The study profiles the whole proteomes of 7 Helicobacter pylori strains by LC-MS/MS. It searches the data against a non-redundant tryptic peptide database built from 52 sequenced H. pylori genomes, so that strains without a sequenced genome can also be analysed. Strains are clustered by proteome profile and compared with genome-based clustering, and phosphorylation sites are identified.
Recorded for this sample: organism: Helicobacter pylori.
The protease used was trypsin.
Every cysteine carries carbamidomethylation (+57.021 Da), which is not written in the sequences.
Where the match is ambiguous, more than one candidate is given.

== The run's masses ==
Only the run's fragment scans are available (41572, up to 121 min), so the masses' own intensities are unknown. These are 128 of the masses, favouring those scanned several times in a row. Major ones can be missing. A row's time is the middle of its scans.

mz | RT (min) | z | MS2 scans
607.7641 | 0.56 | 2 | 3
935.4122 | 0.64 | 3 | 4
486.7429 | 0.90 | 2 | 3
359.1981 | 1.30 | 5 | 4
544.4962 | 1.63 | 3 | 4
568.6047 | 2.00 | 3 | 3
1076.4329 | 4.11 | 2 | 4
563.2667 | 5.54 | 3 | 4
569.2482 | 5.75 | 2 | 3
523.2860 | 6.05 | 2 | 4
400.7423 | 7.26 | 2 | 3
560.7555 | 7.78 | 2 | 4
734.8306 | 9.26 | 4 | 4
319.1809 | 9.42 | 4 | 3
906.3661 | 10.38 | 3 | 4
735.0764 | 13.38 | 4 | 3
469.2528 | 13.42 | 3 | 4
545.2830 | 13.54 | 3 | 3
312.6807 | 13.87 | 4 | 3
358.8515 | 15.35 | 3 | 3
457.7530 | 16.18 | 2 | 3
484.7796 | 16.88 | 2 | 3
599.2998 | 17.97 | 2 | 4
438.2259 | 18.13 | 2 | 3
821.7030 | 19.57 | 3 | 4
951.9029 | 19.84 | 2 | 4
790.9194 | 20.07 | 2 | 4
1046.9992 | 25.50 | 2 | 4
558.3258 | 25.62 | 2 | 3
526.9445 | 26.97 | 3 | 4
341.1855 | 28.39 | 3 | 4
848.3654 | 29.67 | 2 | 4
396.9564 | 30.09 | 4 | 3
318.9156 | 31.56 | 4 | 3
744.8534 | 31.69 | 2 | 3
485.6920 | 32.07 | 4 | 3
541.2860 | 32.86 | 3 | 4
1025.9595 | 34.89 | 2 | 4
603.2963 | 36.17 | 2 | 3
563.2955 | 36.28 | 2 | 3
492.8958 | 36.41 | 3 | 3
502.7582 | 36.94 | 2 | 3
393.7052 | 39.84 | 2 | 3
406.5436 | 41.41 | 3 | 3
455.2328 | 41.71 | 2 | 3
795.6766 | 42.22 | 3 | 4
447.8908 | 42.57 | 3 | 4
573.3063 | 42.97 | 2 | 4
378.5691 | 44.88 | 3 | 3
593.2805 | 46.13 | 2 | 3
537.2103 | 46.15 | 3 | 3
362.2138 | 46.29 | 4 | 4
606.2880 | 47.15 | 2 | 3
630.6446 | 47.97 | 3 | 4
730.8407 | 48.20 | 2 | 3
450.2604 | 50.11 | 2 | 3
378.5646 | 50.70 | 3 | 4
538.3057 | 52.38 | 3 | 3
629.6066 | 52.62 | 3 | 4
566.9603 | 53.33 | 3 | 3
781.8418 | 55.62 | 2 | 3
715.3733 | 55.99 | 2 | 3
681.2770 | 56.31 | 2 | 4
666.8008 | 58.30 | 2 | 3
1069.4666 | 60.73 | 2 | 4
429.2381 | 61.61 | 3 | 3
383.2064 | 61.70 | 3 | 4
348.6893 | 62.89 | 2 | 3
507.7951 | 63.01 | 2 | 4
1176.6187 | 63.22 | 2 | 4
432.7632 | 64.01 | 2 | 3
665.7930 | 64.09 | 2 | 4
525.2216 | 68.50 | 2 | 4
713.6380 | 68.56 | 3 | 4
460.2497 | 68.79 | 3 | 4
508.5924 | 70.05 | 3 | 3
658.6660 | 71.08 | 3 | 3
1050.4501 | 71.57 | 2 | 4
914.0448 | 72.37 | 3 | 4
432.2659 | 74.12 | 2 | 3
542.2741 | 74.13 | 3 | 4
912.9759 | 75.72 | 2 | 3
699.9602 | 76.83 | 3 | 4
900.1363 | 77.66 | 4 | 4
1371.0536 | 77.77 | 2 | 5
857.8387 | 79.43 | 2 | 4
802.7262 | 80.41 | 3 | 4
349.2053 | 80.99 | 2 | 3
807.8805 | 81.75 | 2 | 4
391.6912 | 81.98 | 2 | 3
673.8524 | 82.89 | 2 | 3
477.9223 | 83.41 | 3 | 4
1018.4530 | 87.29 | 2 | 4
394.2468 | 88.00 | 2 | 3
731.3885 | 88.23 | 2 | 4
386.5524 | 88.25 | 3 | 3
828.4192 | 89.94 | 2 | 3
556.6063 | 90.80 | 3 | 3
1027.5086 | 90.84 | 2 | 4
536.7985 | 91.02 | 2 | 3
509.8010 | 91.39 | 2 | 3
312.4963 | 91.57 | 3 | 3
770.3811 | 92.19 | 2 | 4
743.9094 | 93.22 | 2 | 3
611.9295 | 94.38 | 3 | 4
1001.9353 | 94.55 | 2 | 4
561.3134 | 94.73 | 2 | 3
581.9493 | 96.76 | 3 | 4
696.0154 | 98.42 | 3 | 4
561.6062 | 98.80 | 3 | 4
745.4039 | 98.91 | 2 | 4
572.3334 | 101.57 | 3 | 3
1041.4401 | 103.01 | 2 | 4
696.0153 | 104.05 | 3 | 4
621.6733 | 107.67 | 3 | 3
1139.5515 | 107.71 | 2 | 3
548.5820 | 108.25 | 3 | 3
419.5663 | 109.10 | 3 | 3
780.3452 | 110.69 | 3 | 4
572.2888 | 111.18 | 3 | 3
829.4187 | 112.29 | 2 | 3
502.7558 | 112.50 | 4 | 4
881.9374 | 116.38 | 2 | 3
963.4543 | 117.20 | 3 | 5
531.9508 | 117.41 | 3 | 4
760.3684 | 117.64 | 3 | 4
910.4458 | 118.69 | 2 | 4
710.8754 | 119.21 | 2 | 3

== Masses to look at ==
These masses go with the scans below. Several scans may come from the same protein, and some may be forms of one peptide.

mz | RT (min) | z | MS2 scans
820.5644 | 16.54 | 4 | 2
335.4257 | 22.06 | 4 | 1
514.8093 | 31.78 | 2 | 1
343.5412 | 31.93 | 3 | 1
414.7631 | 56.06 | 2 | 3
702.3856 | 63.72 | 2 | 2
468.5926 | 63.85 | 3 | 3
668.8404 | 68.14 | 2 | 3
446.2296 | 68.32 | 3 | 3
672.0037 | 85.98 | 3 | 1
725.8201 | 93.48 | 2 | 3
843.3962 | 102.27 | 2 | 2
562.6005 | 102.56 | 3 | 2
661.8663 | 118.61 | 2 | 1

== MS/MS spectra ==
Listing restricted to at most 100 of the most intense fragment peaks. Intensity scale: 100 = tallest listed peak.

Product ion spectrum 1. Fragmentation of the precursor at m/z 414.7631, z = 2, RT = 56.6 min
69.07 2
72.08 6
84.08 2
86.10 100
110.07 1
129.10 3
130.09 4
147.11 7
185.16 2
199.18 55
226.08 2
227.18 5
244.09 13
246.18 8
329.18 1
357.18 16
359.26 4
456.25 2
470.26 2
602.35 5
Marked peaks: 72.08 [imm(V)], 84.08 [imm(K-17)], 86.10 [imm(L/I)], 129.10 [y1-18], 130.09 [y1-17], 147.11 [y1], 199.18 [a2], 226.08 [internal NE-18], 227.18 [b2], 244.09 [internal NE], 246.18 [y2], 357.18 [internal INE], 359.26 [y3], 456.25 [internal NELV], 470.26 [b4], 602.35 [y5]
Top hit: LINELVK - good; else LINEIVK - speculative
Mass alone cannot separate the I and L versions.
Protein: RNA polymerase sigma factor RpoD (rpoD, P55993)

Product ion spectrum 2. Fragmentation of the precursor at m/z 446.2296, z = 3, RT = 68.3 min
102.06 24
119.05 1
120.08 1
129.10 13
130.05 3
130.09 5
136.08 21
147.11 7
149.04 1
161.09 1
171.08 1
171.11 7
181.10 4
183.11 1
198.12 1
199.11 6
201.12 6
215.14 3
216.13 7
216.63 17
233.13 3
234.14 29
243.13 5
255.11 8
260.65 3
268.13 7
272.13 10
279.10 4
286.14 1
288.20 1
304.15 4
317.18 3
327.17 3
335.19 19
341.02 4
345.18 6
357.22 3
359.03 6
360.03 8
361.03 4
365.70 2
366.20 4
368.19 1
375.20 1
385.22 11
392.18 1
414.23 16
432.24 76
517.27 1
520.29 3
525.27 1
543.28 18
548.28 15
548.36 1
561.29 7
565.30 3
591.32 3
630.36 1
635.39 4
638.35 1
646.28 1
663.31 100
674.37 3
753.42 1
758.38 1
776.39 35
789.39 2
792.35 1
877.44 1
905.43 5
Marked peaks: 102.06 [imm(E)], 129.10 [y1-18], 130.09 [y1-17], 136.08 [imm(Y)], 147.11 [y1], 171.11 [internal PT-28], 181.10 [internal PT-18], 199.11 [internal PT], 215.14 [internal LE-28], 216.13 [y2-18], 216.63 [y4^2], 234.14 [y2], 243.13 [internal LE], 255.11 [b2-17], 268.13 [internal PTS-18], 272.13 [b2], 279.10 [internal YD], 286.14 [internal PTS], 317.18 [y3-18], 335.19 [y3], 357.22 [a3], 368.19 [b3-17], 385.22 [b3], 392.18 [internal LYD], 414.23 [y4-18], 432.24 [y4], 520.29 [a4], 543.28 [y5-18], 548.28 [b4], 561.29 [y5], 646.28 [b5-17], 663.31 [b5], 674.37 [y6], 758.38 [b6-18], 776.39 [b6], 877.44 [a7], 905.43 [b7]
Top hit: DRLYDLEPTSK - firm
Protein: RNA polymerase sigma factor RpoD (rpoD, P55993)

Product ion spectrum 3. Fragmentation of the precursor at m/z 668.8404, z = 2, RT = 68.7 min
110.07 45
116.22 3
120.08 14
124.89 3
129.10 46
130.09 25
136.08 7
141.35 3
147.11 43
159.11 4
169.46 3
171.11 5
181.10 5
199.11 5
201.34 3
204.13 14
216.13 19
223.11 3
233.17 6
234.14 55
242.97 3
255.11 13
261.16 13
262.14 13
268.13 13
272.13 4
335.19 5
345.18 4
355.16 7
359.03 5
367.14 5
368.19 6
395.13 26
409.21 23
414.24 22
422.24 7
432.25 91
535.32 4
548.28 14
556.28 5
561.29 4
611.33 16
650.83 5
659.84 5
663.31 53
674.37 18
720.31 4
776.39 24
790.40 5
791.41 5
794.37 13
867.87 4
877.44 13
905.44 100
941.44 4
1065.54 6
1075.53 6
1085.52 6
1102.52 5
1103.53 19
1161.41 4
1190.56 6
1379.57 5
Same neutral mass as scan 2, in a different charge state and at about the same time. The peaks in common include scan 2's b6, b7, y1, y2, y3, y4, y5 and y6.
Marked peaks: 129.10 [y1-18], 130.09 [y1-17], 136.08 [imm(Y)], 147.11 [y1], 171.11 [internal PT-28], 181.10 [internal PT-18], 199.11 [internal PT], 216.13 [y2-18], 234.14 [y2], 255.11 [b2-17], 272.13 [b2], 335.19 [y3], 368.19 [b3-17], 414.24 [y4-18], 432.25 [y4], 548.28 [b4], 561.29 [y5], 611.33 [y10^2], 659.84 [prec-18^2], 663.31 [b5], 674.37 [y6], 776.39 [b6], 877.44 [a7], 905.44 [b7], 1065.54 [y9], 1075.53 [a9], 1085.52 [b9-18], 1103.53 [b9], 1190.56 [b10]
Top hit: DRLYDLEPTSK - firm
Protein: RNA polymerase sigma factor RpoD (rpoD, P55993)

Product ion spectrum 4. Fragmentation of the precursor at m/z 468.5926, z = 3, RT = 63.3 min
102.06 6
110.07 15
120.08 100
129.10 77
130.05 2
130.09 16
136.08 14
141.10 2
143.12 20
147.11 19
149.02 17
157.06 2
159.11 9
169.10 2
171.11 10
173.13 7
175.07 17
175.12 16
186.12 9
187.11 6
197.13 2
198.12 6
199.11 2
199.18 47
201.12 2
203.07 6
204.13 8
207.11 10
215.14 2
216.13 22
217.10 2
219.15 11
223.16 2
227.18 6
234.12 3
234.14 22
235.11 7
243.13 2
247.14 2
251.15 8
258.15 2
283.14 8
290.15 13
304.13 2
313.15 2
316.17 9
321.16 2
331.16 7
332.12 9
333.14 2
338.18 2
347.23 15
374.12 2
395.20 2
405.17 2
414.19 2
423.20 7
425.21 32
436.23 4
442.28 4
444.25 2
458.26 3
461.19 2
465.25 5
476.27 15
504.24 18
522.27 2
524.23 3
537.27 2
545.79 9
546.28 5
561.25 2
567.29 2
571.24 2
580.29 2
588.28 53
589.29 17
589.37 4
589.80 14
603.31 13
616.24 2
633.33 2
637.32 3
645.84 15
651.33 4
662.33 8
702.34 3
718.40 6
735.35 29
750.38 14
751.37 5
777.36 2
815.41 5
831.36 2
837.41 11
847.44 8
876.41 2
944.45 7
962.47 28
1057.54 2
Marked peaks: 102.06 [imm(E)], 129.10 [y1-18], 130.09 [y1-17], 147.11 [y1], 199.18 [a2], 216.13 [y2-18], 227.18 [b2], 234.14 [y2], 313.15 [internal SKD-18], 331.16 [internal SKD], 347.23 [y3], 374.12 [internal DEE], 444.25 [internal LSKD], 458.26 [y4-18], 476.27 [y4], 537.27 [y9-17^2], 545.79 [y9^2], 580.29 [y10-18^2], 637.32 [y11-17^2], 645.84 [y11^2], 718.40 [y6], 815.41 [b7], 847.44 [y7], 944.45 [y8-18], 962.47 [y8], 1057.54 [b9]
Top hit: LLSKDEEIELSK - firm
Protein: RNA polymerase sigma factor RpoD (rpoD, P55993)

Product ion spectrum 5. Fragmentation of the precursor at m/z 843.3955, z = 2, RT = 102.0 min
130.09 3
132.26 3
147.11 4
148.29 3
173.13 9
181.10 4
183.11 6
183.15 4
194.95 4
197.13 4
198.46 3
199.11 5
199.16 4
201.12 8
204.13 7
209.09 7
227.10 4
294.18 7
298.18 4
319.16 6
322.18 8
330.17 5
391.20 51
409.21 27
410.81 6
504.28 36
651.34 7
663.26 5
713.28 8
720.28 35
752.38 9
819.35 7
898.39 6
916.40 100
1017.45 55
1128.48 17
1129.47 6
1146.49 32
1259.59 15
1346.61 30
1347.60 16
Marked peaks: 130.09 [y1-17], 147.11 [y1], 173.13 [internal IS-28], 183.11 [internal IS-18], 197.13 [internal PV], 199.11 [a2], 201.12 [internal IS], 204.13 [y2], 209.09 [b2-18], 227.10 [b2], 298.18 [internal PIS], 319.16 [y3], 322.18 [b3-18], 330.17 [internal SLE], 409.21 [b4-18], 651.34 [b6-18], 663.26 [y6], 720.28 [y7], 752.38 [b7-18], 819.35 [y8], 898.39 [y9-18], 916.40 [y9], 1017.45 [y10], 1128.48 [y11-18], 1129.47 [y11-17], 1146.49 [y11], 1259.59 [y12], 1346.61 [y13]
Top hit: EPISLETPVGNDDDGK - firm
Protein: RNA polymerase sigma factor RpoD (rpoD, P55993)

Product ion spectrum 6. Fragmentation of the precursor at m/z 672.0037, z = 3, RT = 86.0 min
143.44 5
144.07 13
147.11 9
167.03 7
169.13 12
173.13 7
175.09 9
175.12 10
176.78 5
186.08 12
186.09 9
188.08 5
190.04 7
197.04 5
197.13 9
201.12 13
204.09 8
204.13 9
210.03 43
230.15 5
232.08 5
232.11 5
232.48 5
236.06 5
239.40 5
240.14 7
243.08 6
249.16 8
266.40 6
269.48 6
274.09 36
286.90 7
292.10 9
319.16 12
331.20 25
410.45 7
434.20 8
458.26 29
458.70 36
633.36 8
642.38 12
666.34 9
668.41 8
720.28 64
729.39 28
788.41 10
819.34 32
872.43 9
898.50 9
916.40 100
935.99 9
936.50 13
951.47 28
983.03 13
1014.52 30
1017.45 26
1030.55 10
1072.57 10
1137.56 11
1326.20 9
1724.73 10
Compared with scan 5, this peptide measures about 328.21 Da heavier. Recurring here: scan 5's y1, y2, y3, y7, y8, y9 and y10.
Marked peaks: 147.11 [y1], 173.13 [a2], 201.12 [b2], 204.13 [y2], 319.16 [y3], 434.20 [y4], 458.26 [b4], 458.70 [y9^2], 668.41 [b6], 720.28 [y7], 819.34 [y8], 916.40 [y9], 1017.45 [y10]
Top hit: VTKEPISLETPVGNDDDGK - firm
Protein: RNA polymerase sigma factor RpoD (rpoD, P55993)

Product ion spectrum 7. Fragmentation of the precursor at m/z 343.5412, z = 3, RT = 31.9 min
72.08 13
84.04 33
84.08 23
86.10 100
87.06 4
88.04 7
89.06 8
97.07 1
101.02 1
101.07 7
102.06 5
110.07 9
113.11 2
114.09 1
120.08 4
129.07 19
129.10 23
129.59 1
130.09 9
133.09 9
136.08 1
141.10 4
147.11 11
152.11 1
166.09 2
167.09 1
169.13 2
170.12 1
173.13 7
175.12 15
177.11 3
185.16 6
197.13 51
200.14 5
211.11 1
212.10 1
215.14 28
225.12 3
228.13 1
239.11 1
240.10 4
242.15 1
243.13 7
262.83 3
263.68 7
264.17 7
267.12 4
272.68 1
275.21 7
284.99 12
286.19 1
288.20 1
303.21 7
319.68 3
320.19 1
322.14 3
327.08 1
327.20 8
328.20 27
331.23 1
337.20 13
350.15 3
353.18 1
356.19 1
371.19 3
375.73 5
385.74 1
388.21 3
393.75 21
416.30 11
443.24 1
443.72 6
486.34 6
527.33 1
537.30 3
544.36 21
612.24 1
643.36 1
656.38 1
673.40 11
Marked peaks: 84.04 [imm(E-18)], 84.08 [imm(K-17)], 86.10 [imm(L/I)], 101.07 [imm(Q)], 102.06 [a1], 175.12 [y1], 200.14 [y3-17^2], 215.14 [a2], 225.12 [b2-18], 242.15 [internal QI], 243.13 [b2], 262.83 [y6^3], 264.17 [y4-17^2], 272.68 [y4^2], 286.19 [y2-17], 303.21 [y2], 328.20 [y5-18^2], 337.20 [y5^2], 353.18 [internal LEQ-18], 371.19 [internal LEQ], 393.75 [y6^2], 416.30 [y3], 527.33 [y4-17], 544.36 [y4], 656.38 [y5-17], 673.40 [y5]
Top hit: EILEQIKR - firm
Protein: RNA polymerase sigma factor RpoD (rpoD, P55993)

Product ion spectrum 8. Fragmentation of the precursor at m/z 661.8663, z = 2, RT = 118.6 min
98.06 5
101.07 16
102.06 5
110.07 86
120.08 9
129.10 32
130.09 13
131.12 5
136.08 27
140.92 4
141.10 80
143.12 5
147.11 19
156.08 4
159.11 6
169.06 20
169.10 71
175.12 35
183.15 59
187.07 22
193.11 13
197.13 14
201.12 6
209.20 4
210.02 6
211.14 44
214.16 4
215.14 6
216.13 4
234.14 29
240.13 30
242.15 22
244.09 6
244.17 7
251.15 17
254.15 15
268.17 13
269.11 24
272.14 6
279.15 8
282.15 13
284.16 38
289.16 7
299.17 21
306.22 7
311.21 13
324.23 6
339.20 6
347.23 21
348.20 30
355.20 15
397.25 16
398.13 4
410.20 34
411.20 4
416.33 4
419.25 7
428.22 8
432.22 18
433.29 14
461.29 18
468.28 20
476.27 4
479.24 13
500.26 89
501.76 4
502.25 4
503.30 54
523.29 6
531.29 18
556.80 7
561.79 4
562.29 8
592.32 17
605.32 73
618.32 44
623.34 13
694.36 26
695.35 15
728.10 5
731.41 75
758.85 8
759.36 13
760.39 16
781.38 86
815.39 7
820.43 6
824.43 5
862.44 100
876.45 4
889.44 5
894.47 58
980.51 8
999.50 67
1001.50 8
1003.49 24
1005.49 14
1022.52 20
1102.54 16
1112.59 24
Marked peaks: 110.07 [imm(H)], 175.12 [y1], 183.15 [a2], 211.14 [b2], 272.14 [y2-17], 289.16 [y2], 306.22 [b3-18], 324.23 [b3], 348.20 [internal PIH], 433.29 [a4], 461.29 [b4], 479.24 [internal PIHM], 500.26 [y8^2], 503.30 [y4], 556.80 [y9^2], 592.32 [b5], 605.32 [y10^2], 618.32 [y5], 731.41 [y6], 820.43 [b7], 862.44 [y7], 999.50 [y8], 1112.59 [y9]
Top hit: IPIHMIDTINR - firm
Protein: RNA polymerase sigma factor RpoD (rpoD, P55993)

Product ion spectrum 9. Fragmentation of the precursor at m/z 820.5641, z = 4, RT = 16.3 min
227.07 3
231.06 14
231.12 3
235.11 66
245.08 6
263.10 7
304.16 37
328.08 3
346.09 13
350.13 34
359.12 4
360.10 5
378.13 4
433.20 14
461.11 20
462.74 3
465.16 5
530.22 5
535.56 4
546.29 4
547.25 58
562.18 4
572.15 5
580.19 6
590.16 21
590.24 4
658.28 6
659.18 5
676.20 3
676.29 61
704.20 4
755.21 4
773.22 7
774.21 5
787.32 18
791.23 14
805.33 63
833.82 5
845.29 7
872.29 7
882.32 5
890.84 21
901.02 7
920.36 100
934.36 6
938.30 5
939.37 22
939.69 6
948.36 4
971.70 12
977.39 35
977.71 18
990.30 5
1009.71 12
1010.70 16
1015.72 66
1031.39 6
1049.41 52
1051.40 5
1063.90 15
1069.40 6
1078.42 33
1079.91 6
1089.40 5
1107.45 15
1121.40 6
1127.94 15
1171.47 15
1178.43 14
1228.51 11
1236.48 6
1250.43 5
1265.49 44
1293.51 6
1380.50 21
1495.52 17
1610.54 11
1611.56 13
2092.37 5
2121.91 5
Marked peaks: 227.07 [internal DE-18], 231.06 [internal DD], 235.11 [b2], 245.08 [internal DE], 263.10 [internal FD], 304.16 [y2], 346.09 [internal DDD], 350.13 [b3], 359.12 [internal DEN], 360.10 [internal DDE], 433.20 [y3], 461.11 [internal DDDD], 465.16 [b4], 530.22 [y4-17], 547.25 [y4], 562.18 [b5-18], 580.19 [b5], 658.28 [y5-18], 676.29 [y5], 787.32 [y6-18], 805.33 [y6], 920.36 [y7], 938.30 [b8], 977.39 [y16^2], 1015.72 [y26^3], 1031.39 [y8-18], 1049.41 [y8], 1051.40 [b19^2], 1069.40 [y18-18^2], 1078.42 [y18^2], 1127.94 [y19^2], 1171.47 [y20^2], 1178.43 [y9], 1228.51 [y21^2], 1265.49 [y10], 1380.50 [y11], 1495.52 [y12], 1610.54 [y13]
Top hit: SFDDDDENSVSDSKKDDDSEEDEENEER - firm
Protein: a variant or close relative of RNA polymerase sigma factor RpoD (rpoD, P55993)

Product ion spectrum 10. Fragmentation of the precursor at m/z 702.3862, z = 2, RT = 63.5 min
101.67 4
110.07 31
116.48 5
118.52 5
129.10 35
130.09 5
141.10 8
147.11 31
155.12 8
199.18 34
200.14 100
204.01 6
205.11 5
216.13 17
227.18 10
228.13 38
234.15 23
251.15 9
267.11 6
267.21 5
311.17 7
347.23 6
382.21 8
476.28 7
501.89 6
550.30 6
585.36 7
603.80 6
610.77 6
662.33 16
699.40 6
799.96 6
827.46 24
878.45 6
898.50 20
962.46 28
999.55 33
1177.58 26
The same neutral mass as scan 4, at another charge and at about the same time. The peaks in common include that scan's b2, y1, y2, y3, y4 and y8.
Marked peaks: 129.10 [y1-18], 130.09 [y1-17], 147.11 [y1], 199.18 [a2], 216.13 [y2-18], 227.18 [b2], 234.15 [y2], 347.23 [y3], 476.28 [y4], 962.46 [y8], 1177.58 [y10]
Top hit: LLSKDEEIELSK - firm
Protein: RNA polymerase sigma factor RpoD (rpoD, P55993)

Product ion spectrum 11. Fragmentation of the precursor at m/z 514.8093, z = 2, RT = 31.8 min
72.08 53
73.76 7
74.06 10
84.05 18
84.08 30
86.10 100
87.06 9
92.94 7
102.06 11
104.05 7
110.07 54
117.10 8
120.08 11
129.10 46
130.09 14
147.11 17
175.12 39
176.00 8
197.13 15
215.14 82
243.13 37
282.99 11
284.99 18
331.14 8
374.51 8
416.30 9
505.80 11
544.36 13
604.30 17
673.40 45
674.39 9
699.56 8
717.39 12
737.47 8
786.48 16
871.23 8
The same neutral mass as scan 7, in a different charge state and at about the same time. The peaks in common include scan 7's b2, y1, y3, y4 and y5.
Marked peaks: 84.05 [imm(E-18)], 84.08 [imm(K-17)], 86.10 [imm(L/I)], 102.06 [a1], 175.12 [y1], 215.14 [a2], 243.13 [b2], 416.30 [y3], 505.80 [prec-18^2], 544.36 [y4], 673.40 [y5], 786.48 [y6]
Top hit: EILEQIKR - firm
Protein: RNA polymerase sigma factor RpoD (rpoD, P55993)

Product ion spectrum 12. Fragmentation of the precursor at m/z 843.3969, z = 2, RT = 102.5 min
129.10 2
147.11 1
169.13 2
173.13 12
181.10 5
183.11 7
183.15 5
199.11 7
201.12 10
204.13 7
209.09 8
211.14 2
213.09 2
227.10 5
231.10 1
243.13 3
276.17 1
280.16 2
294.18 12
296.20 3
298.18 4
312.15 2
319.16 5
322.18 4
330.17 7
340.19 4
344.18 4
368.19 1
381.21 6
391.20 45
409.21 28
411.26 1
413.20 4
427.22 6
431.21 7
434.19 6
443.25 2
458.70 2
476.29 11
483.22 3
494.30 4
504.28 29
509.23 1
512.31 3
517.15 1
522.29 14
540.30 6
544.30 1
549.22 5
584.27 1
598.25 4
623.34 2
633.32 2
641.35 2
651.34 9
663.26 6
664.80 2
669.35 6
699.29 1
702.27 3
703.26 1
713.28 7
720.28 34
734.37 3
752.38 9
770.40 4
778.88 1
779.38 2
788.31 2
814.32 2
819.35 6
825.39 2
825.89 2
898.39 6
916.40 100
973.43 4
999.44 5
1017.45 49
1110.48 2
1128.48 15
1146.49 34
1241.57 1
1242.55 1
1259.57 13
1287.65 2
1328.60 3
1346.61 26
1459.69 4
The same precursor as scan 5. The peaks in common include that scan's y6, y7, y8, y9, y10, y11, y12 and y13.
Marked peaks: 129.10 [y1-18], 147.11 [y1], 173.13 [internal IS-28], 183.11 [internal IS-18], 183.15 [internal PI-28], 199.11 [a2], 201.12 [internal IS], 204.13 [y2], 209.09 [b2-18], 211.14 [internal PI], 213.09 [internal ET-18], 227.10 [b2], 231.10 [internal ET], 243.13 [internal LE], 280.16 [internal PIS-18], 298.18 [internal PIS], 312.15 [internal SLE-18], 319.16 [y3], 322.18 [b3-18], 330.17 [internal SLE], 340.19 [b3], 344.18 [internal LET], 368.19 [internal PVGN], 409.21 [b4-18], 411.26 [internal PISL], 427.22 [b4], 431.21 [internal SLET], 434.19 [y4], 443.25 [internal ISLE], 458.70 [y9^2], 483.22 [internal PVGND], 509.23 [y10^2], 512.31 [a5], 522.29 [b5-18], 540.30 [b5], 549.22 [y5], 598.25 [internal PVGNDD], 641.35 [a6], 651.34 [b6-18], 663.26 [y6], 664.80 [y13-18^2], 669.35 [b6], 702.27 [y7-18], 703.26 [y7-17], 720.28 [y7], 752.38 [b7-18], 770.40 [b7], 778.88 [y15^2], 779.38 [y15^2 M+1], 819.35 [y8], 898.39 [y9-18], 916.40 [y9], 999.44 [y10-18], 1017.45 [y10], 1128.48 [y11-18], 1146.49 [y11], 1241.57 [y12-18], 1242.55 [y12-17], 1259.57 [y12], 1328.60 [y13-18], 1346.61 [y13], 1459.69 [y14]
Top hit: EPISLETPVGNDDDGK - firm
Protein: RNA polymerase sigma factor RpoD (rpoD, P55993)

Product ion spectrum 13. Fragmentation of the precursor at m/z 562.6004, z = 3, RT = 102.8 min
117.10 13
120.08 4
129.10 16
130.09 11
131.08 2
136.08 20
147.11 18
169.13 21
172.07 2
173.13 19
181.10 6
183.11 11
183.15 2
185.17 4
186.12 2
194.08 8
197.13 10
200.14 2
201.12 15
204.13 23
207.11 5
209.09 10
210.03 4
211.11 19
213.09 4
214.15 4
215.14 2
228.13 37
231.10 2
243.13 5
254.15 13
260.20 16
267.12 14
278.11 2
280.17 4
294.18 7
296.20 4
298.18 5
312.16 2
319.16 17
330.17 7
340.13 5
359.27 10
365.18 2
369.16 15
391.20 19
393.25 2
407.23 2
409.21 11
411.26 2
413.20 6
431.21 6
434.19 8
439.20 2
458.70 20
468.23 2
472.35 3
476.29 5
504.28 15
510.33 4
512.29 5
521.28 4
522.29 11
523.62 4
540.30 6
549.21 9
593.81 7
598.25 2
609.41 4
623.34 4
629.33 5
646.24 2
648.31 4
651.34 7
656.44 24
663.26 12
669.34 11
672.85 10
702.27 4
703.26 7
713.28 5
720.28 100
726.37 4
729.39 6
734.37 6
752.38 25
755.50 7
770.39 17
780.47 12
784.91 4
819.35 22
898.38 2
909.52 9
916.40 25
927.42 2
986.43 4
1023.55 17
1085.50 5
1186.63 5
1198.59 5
Same neutral mass as scan 12, in a different charge state and at about the same time. Recurring here: scan 12's y3, y4, y5, y6, y7, y8, y9 and y9^2.
Marked peaks: 129.10 [y1-18], 130.09 [y1-17], 147.11 [y1], 169.13 [internal PV-28], 172.07 [internal GN], 173.13 [internal IS-28], 183.11 [internal IS-18], 186.12 [y2-18], 197.13 [internal PV], 201.12 [internal IS], 204.13 [y2], 209.09 [b2-18], 213.09 [internal ET-18], 215.14 [internal LE-28], 231.10 [internal ET], 243.13 [internal LE], 254.15 [internal PVG], 280.17 [internal PIS-18], 298.18 [internal PIS], 312.16 [internal SLE-18], 319.16 [y3], 330.17 [internal SLE], 409.21 [b4-18], 411.26 [internal PISL], 431.21 [internal SLET], 434.19 [y4], 458.70 [y9^2], 522.29 [b5-18], 540.30 [b5], 549.21 [y5], 598.25 [internal PVGNDD], 646.24 [y6-17], 651.34 [b6-18], 663.26 [y6], 669.34 [b6], 702.27 [y7-18], 703.26 [y7-17], 720.28 [y7], 752.38 [b7-18], 770.39 [b7], 819.35 [y8], 916.40 [y9]
Top hit: EPISLETPVGNDDDGK - firm
Protein: RNA polymerase sigma factor RpoD (rpoD, P55993)
Likely interfering peptide: VQLSAYNEGNHIVIK/3 at m/z 562.31, with 228.13 [b2], 260.20 [y2], 359.27 [y3], 472.35 [y4], 609.41 [y5], 780.47 [y7], 909.52 [y8], 1023.55 [y9], 1186.63 [y10]

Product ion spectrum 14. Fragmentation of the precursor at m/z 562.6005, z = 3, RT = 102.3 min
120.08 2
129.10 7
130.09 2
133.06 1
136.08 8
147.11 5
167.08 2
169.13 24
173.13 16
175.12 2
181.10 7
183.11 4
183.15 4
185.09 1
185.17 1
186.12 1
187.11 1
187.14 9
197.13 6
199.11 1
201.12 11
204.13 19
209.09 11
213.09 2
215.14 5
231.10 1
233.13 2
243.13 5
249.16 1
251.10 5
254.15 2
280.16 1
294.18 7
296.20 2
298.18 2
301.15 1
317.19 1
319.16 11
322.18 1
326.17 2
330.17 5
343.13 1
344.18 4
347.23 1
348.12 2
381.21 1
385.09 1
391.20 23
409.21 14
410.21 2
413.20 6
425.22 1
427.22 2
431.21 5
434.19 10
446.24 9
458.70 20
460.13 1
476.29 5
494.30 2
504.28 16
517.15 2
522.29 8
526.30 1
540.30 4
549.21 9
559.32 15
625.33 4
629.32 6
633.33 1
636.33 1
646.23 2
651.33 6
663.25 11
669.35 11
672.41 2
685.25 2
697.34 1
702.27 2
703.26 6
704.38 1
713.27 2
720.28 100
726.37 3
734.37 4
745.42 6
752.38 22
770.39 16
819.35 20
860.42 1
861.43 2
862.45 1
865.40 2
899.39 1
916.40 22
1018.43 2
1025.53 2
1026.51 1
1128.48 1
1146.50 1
Same precursor as scan 13. Shared peaks include scan 13's y3, y4, y5, y6, y7, y8, y9 and y9^2.
Marked peaks: 129.10 [y1-18], 130.09 [y1-17], 147.11 [y1], 169.13 [internal PV-28], 173.13 [internal IS-28], 183.11 [internal IS-18], 186.12 [y2-18], 187.11 [y2-17], 197.13 [internal PV], 199.11 [a2], 201.12 [internal IS], 204.13 [y2], 209.09 [b2-18], 213.09 [internal ET-18], 215.14 [internal LE-28], 231.10 [internal ET], 243.13 [internal LE], 254.15 [internal PVG], 280.16 [internal PIS-18], 298.18 [internal PIS], 301.15 [y3-18], 319.16 [y3], 322.18 [b3-18], 326.17 [internal LET-18], 330.17 [internal SLE], 344.18 [internal LET], 409.21 [b4-18], 427.22 [b4], 431.21 [internal SLET], 434.19 [y4], 458.70 [y9^2], 460.13 [internal NDDD], 522.29 [b5-18], 540.30 [b5], 549.21 [y5], 646.23 [y6-17], 651.33 [b6-18], 663.25 [y6], 669.35 [b6], 702.27 [y7-18], 703.26 [y7-17], 720.28 [y7], 752.38 [b7-18], 770.39 [b7], 819.35 [y8], 916.40 [y9], 1128.48 [y11-18], 1146.50 [y11]
Top hit: EPISLETPVGNDDDGK - firm
Protein: RNA polymerase sigma factor RpoD (rpoD, P55993)

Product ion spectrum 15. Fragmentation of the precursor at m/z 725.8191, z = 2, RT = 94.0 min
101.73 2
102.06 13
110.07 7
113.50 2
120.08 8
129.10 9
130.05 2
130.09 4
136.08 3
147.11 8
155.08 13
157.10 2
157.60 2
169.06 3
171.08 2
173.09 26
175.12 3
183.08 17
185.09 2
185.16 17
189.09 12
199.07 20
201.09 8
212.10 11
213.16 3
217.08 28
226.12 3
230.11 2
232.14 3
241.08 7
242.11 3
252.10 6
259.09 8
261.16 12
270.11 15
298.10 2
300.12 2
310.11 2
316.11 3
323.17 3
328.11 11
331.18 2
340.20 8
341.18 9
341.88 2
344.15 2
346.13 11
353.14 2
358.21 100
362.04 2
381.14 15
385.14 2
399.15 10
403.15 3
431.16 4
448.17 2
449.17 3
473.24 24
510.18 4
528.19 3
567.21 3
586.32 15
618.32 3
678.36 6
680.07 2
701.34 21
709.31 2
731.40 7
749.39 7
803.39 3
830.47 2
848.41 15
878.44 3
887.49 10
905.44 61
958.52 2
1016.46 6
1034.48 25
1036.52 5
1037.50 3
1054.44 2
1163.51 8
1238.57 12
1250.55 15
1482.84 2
Marked peaks: 102.06 [a1], 120.08 [imm(F)], 129.10 [y1-18], 130.09 [y1-17], 147.11 [y1], 173.09 [a2], 183.08 [b2-18], 189.09 [internal SE-28], 199.07 [internal SE-18], 201.09 [b2], 212.10 [internal PN], 217.08 [internal SE], 241.08 [internal EE-18], 259.09 [internal EE], 261.16 [y2], 270.11 [b3-18], 298.10 [internal EEG-18], 316.11 [internal EEG], 328.11 [internal SEE-18], 340.20 [y3-18], 341.18 [y3-17], 346.13 [internal SEE], 358.21 [y3], 399.15 [b4-18], 403.15 [internal SEEG], 449.17 [internal EGFD], 473.24 [y4], 528.19 [b5-18], 586.32 [y5], 701.34 [y6], 848.41 [y7], 905.44 [y8], 1034.48 [y9], 1163.51 [y10], 1250.55 [y11]
Top hit: EASEEGFDLDPNK - firm
Protein: a variant or close relative of RNA polymerase sigma factor RpoD (rpoD, P55993)

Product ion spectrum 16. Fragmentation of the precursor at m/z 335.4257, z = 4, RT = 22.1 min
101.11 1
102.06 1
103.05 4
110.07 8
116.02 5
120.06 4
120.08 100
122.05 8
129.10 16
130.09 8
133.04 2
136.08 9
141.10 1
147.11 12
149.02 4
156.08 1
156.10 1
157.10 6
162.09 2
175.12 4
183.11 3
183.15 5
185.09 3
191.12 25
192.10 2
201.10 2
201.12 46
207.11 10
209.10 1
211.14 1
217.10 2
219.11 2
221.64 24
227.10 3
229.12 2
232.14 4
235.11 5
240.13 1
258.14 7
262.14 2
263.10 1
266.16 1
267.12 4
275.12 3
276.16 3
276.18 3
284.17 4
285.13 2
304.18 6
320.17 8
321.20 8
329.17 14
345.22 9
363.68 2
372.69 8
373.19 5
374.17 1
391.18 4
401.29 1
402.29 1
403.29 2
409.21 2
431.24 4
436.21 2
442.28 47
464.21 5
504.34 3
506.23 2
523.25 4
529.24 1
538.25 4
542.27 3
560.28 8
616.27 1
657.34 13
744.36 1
Marked peaks: no ion series assigned
Top hit: none found

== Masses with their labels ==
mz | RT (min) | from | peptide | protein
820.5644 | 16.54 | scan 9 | SFDDDDENSVSDSKKDDDSEEDEENEER | a variant or close relative of rpoD
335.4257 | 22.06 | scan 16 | unassigned | -
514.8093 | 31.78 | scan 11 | EILEQIKR | rpoD
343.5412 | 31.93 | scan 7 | EILEQIKR | rpoD
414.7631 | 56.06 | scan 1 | LINELVK | rpoD
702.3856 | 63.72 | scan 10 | LLSKDEEIELSK | rpoD
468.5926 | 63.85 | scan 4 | LLSKDEEIELSK | rpoD
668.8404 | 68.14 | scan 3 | DRLYDLEPTSK | rpoD
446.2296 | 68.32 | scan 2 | DRLYDLEPTSK | rpoD
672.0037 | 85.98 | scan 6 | VTKEPISLETPVGNDDDGK | rpoD
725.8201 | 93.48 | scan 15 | EASEEGFDLDPNK | a variant or close relative of rpoD
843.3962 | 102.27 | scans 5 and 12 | EPISLETPVGNDDDGK | rpoD
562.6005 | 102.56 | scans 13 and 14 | EPISLETPVGNDDDGK | rpoD
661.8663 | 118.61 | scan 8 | IPIHMIDTINR | rpoD

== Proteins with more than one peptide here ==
- Scans 1, 2, 3, 4, 5, 6, 7, 8, 9, 10, 11, 12, 13, 14 and 15: 9 peptides of RNA polymerase sigma factor RpoD (rpoD, P55993) or of its close relatives.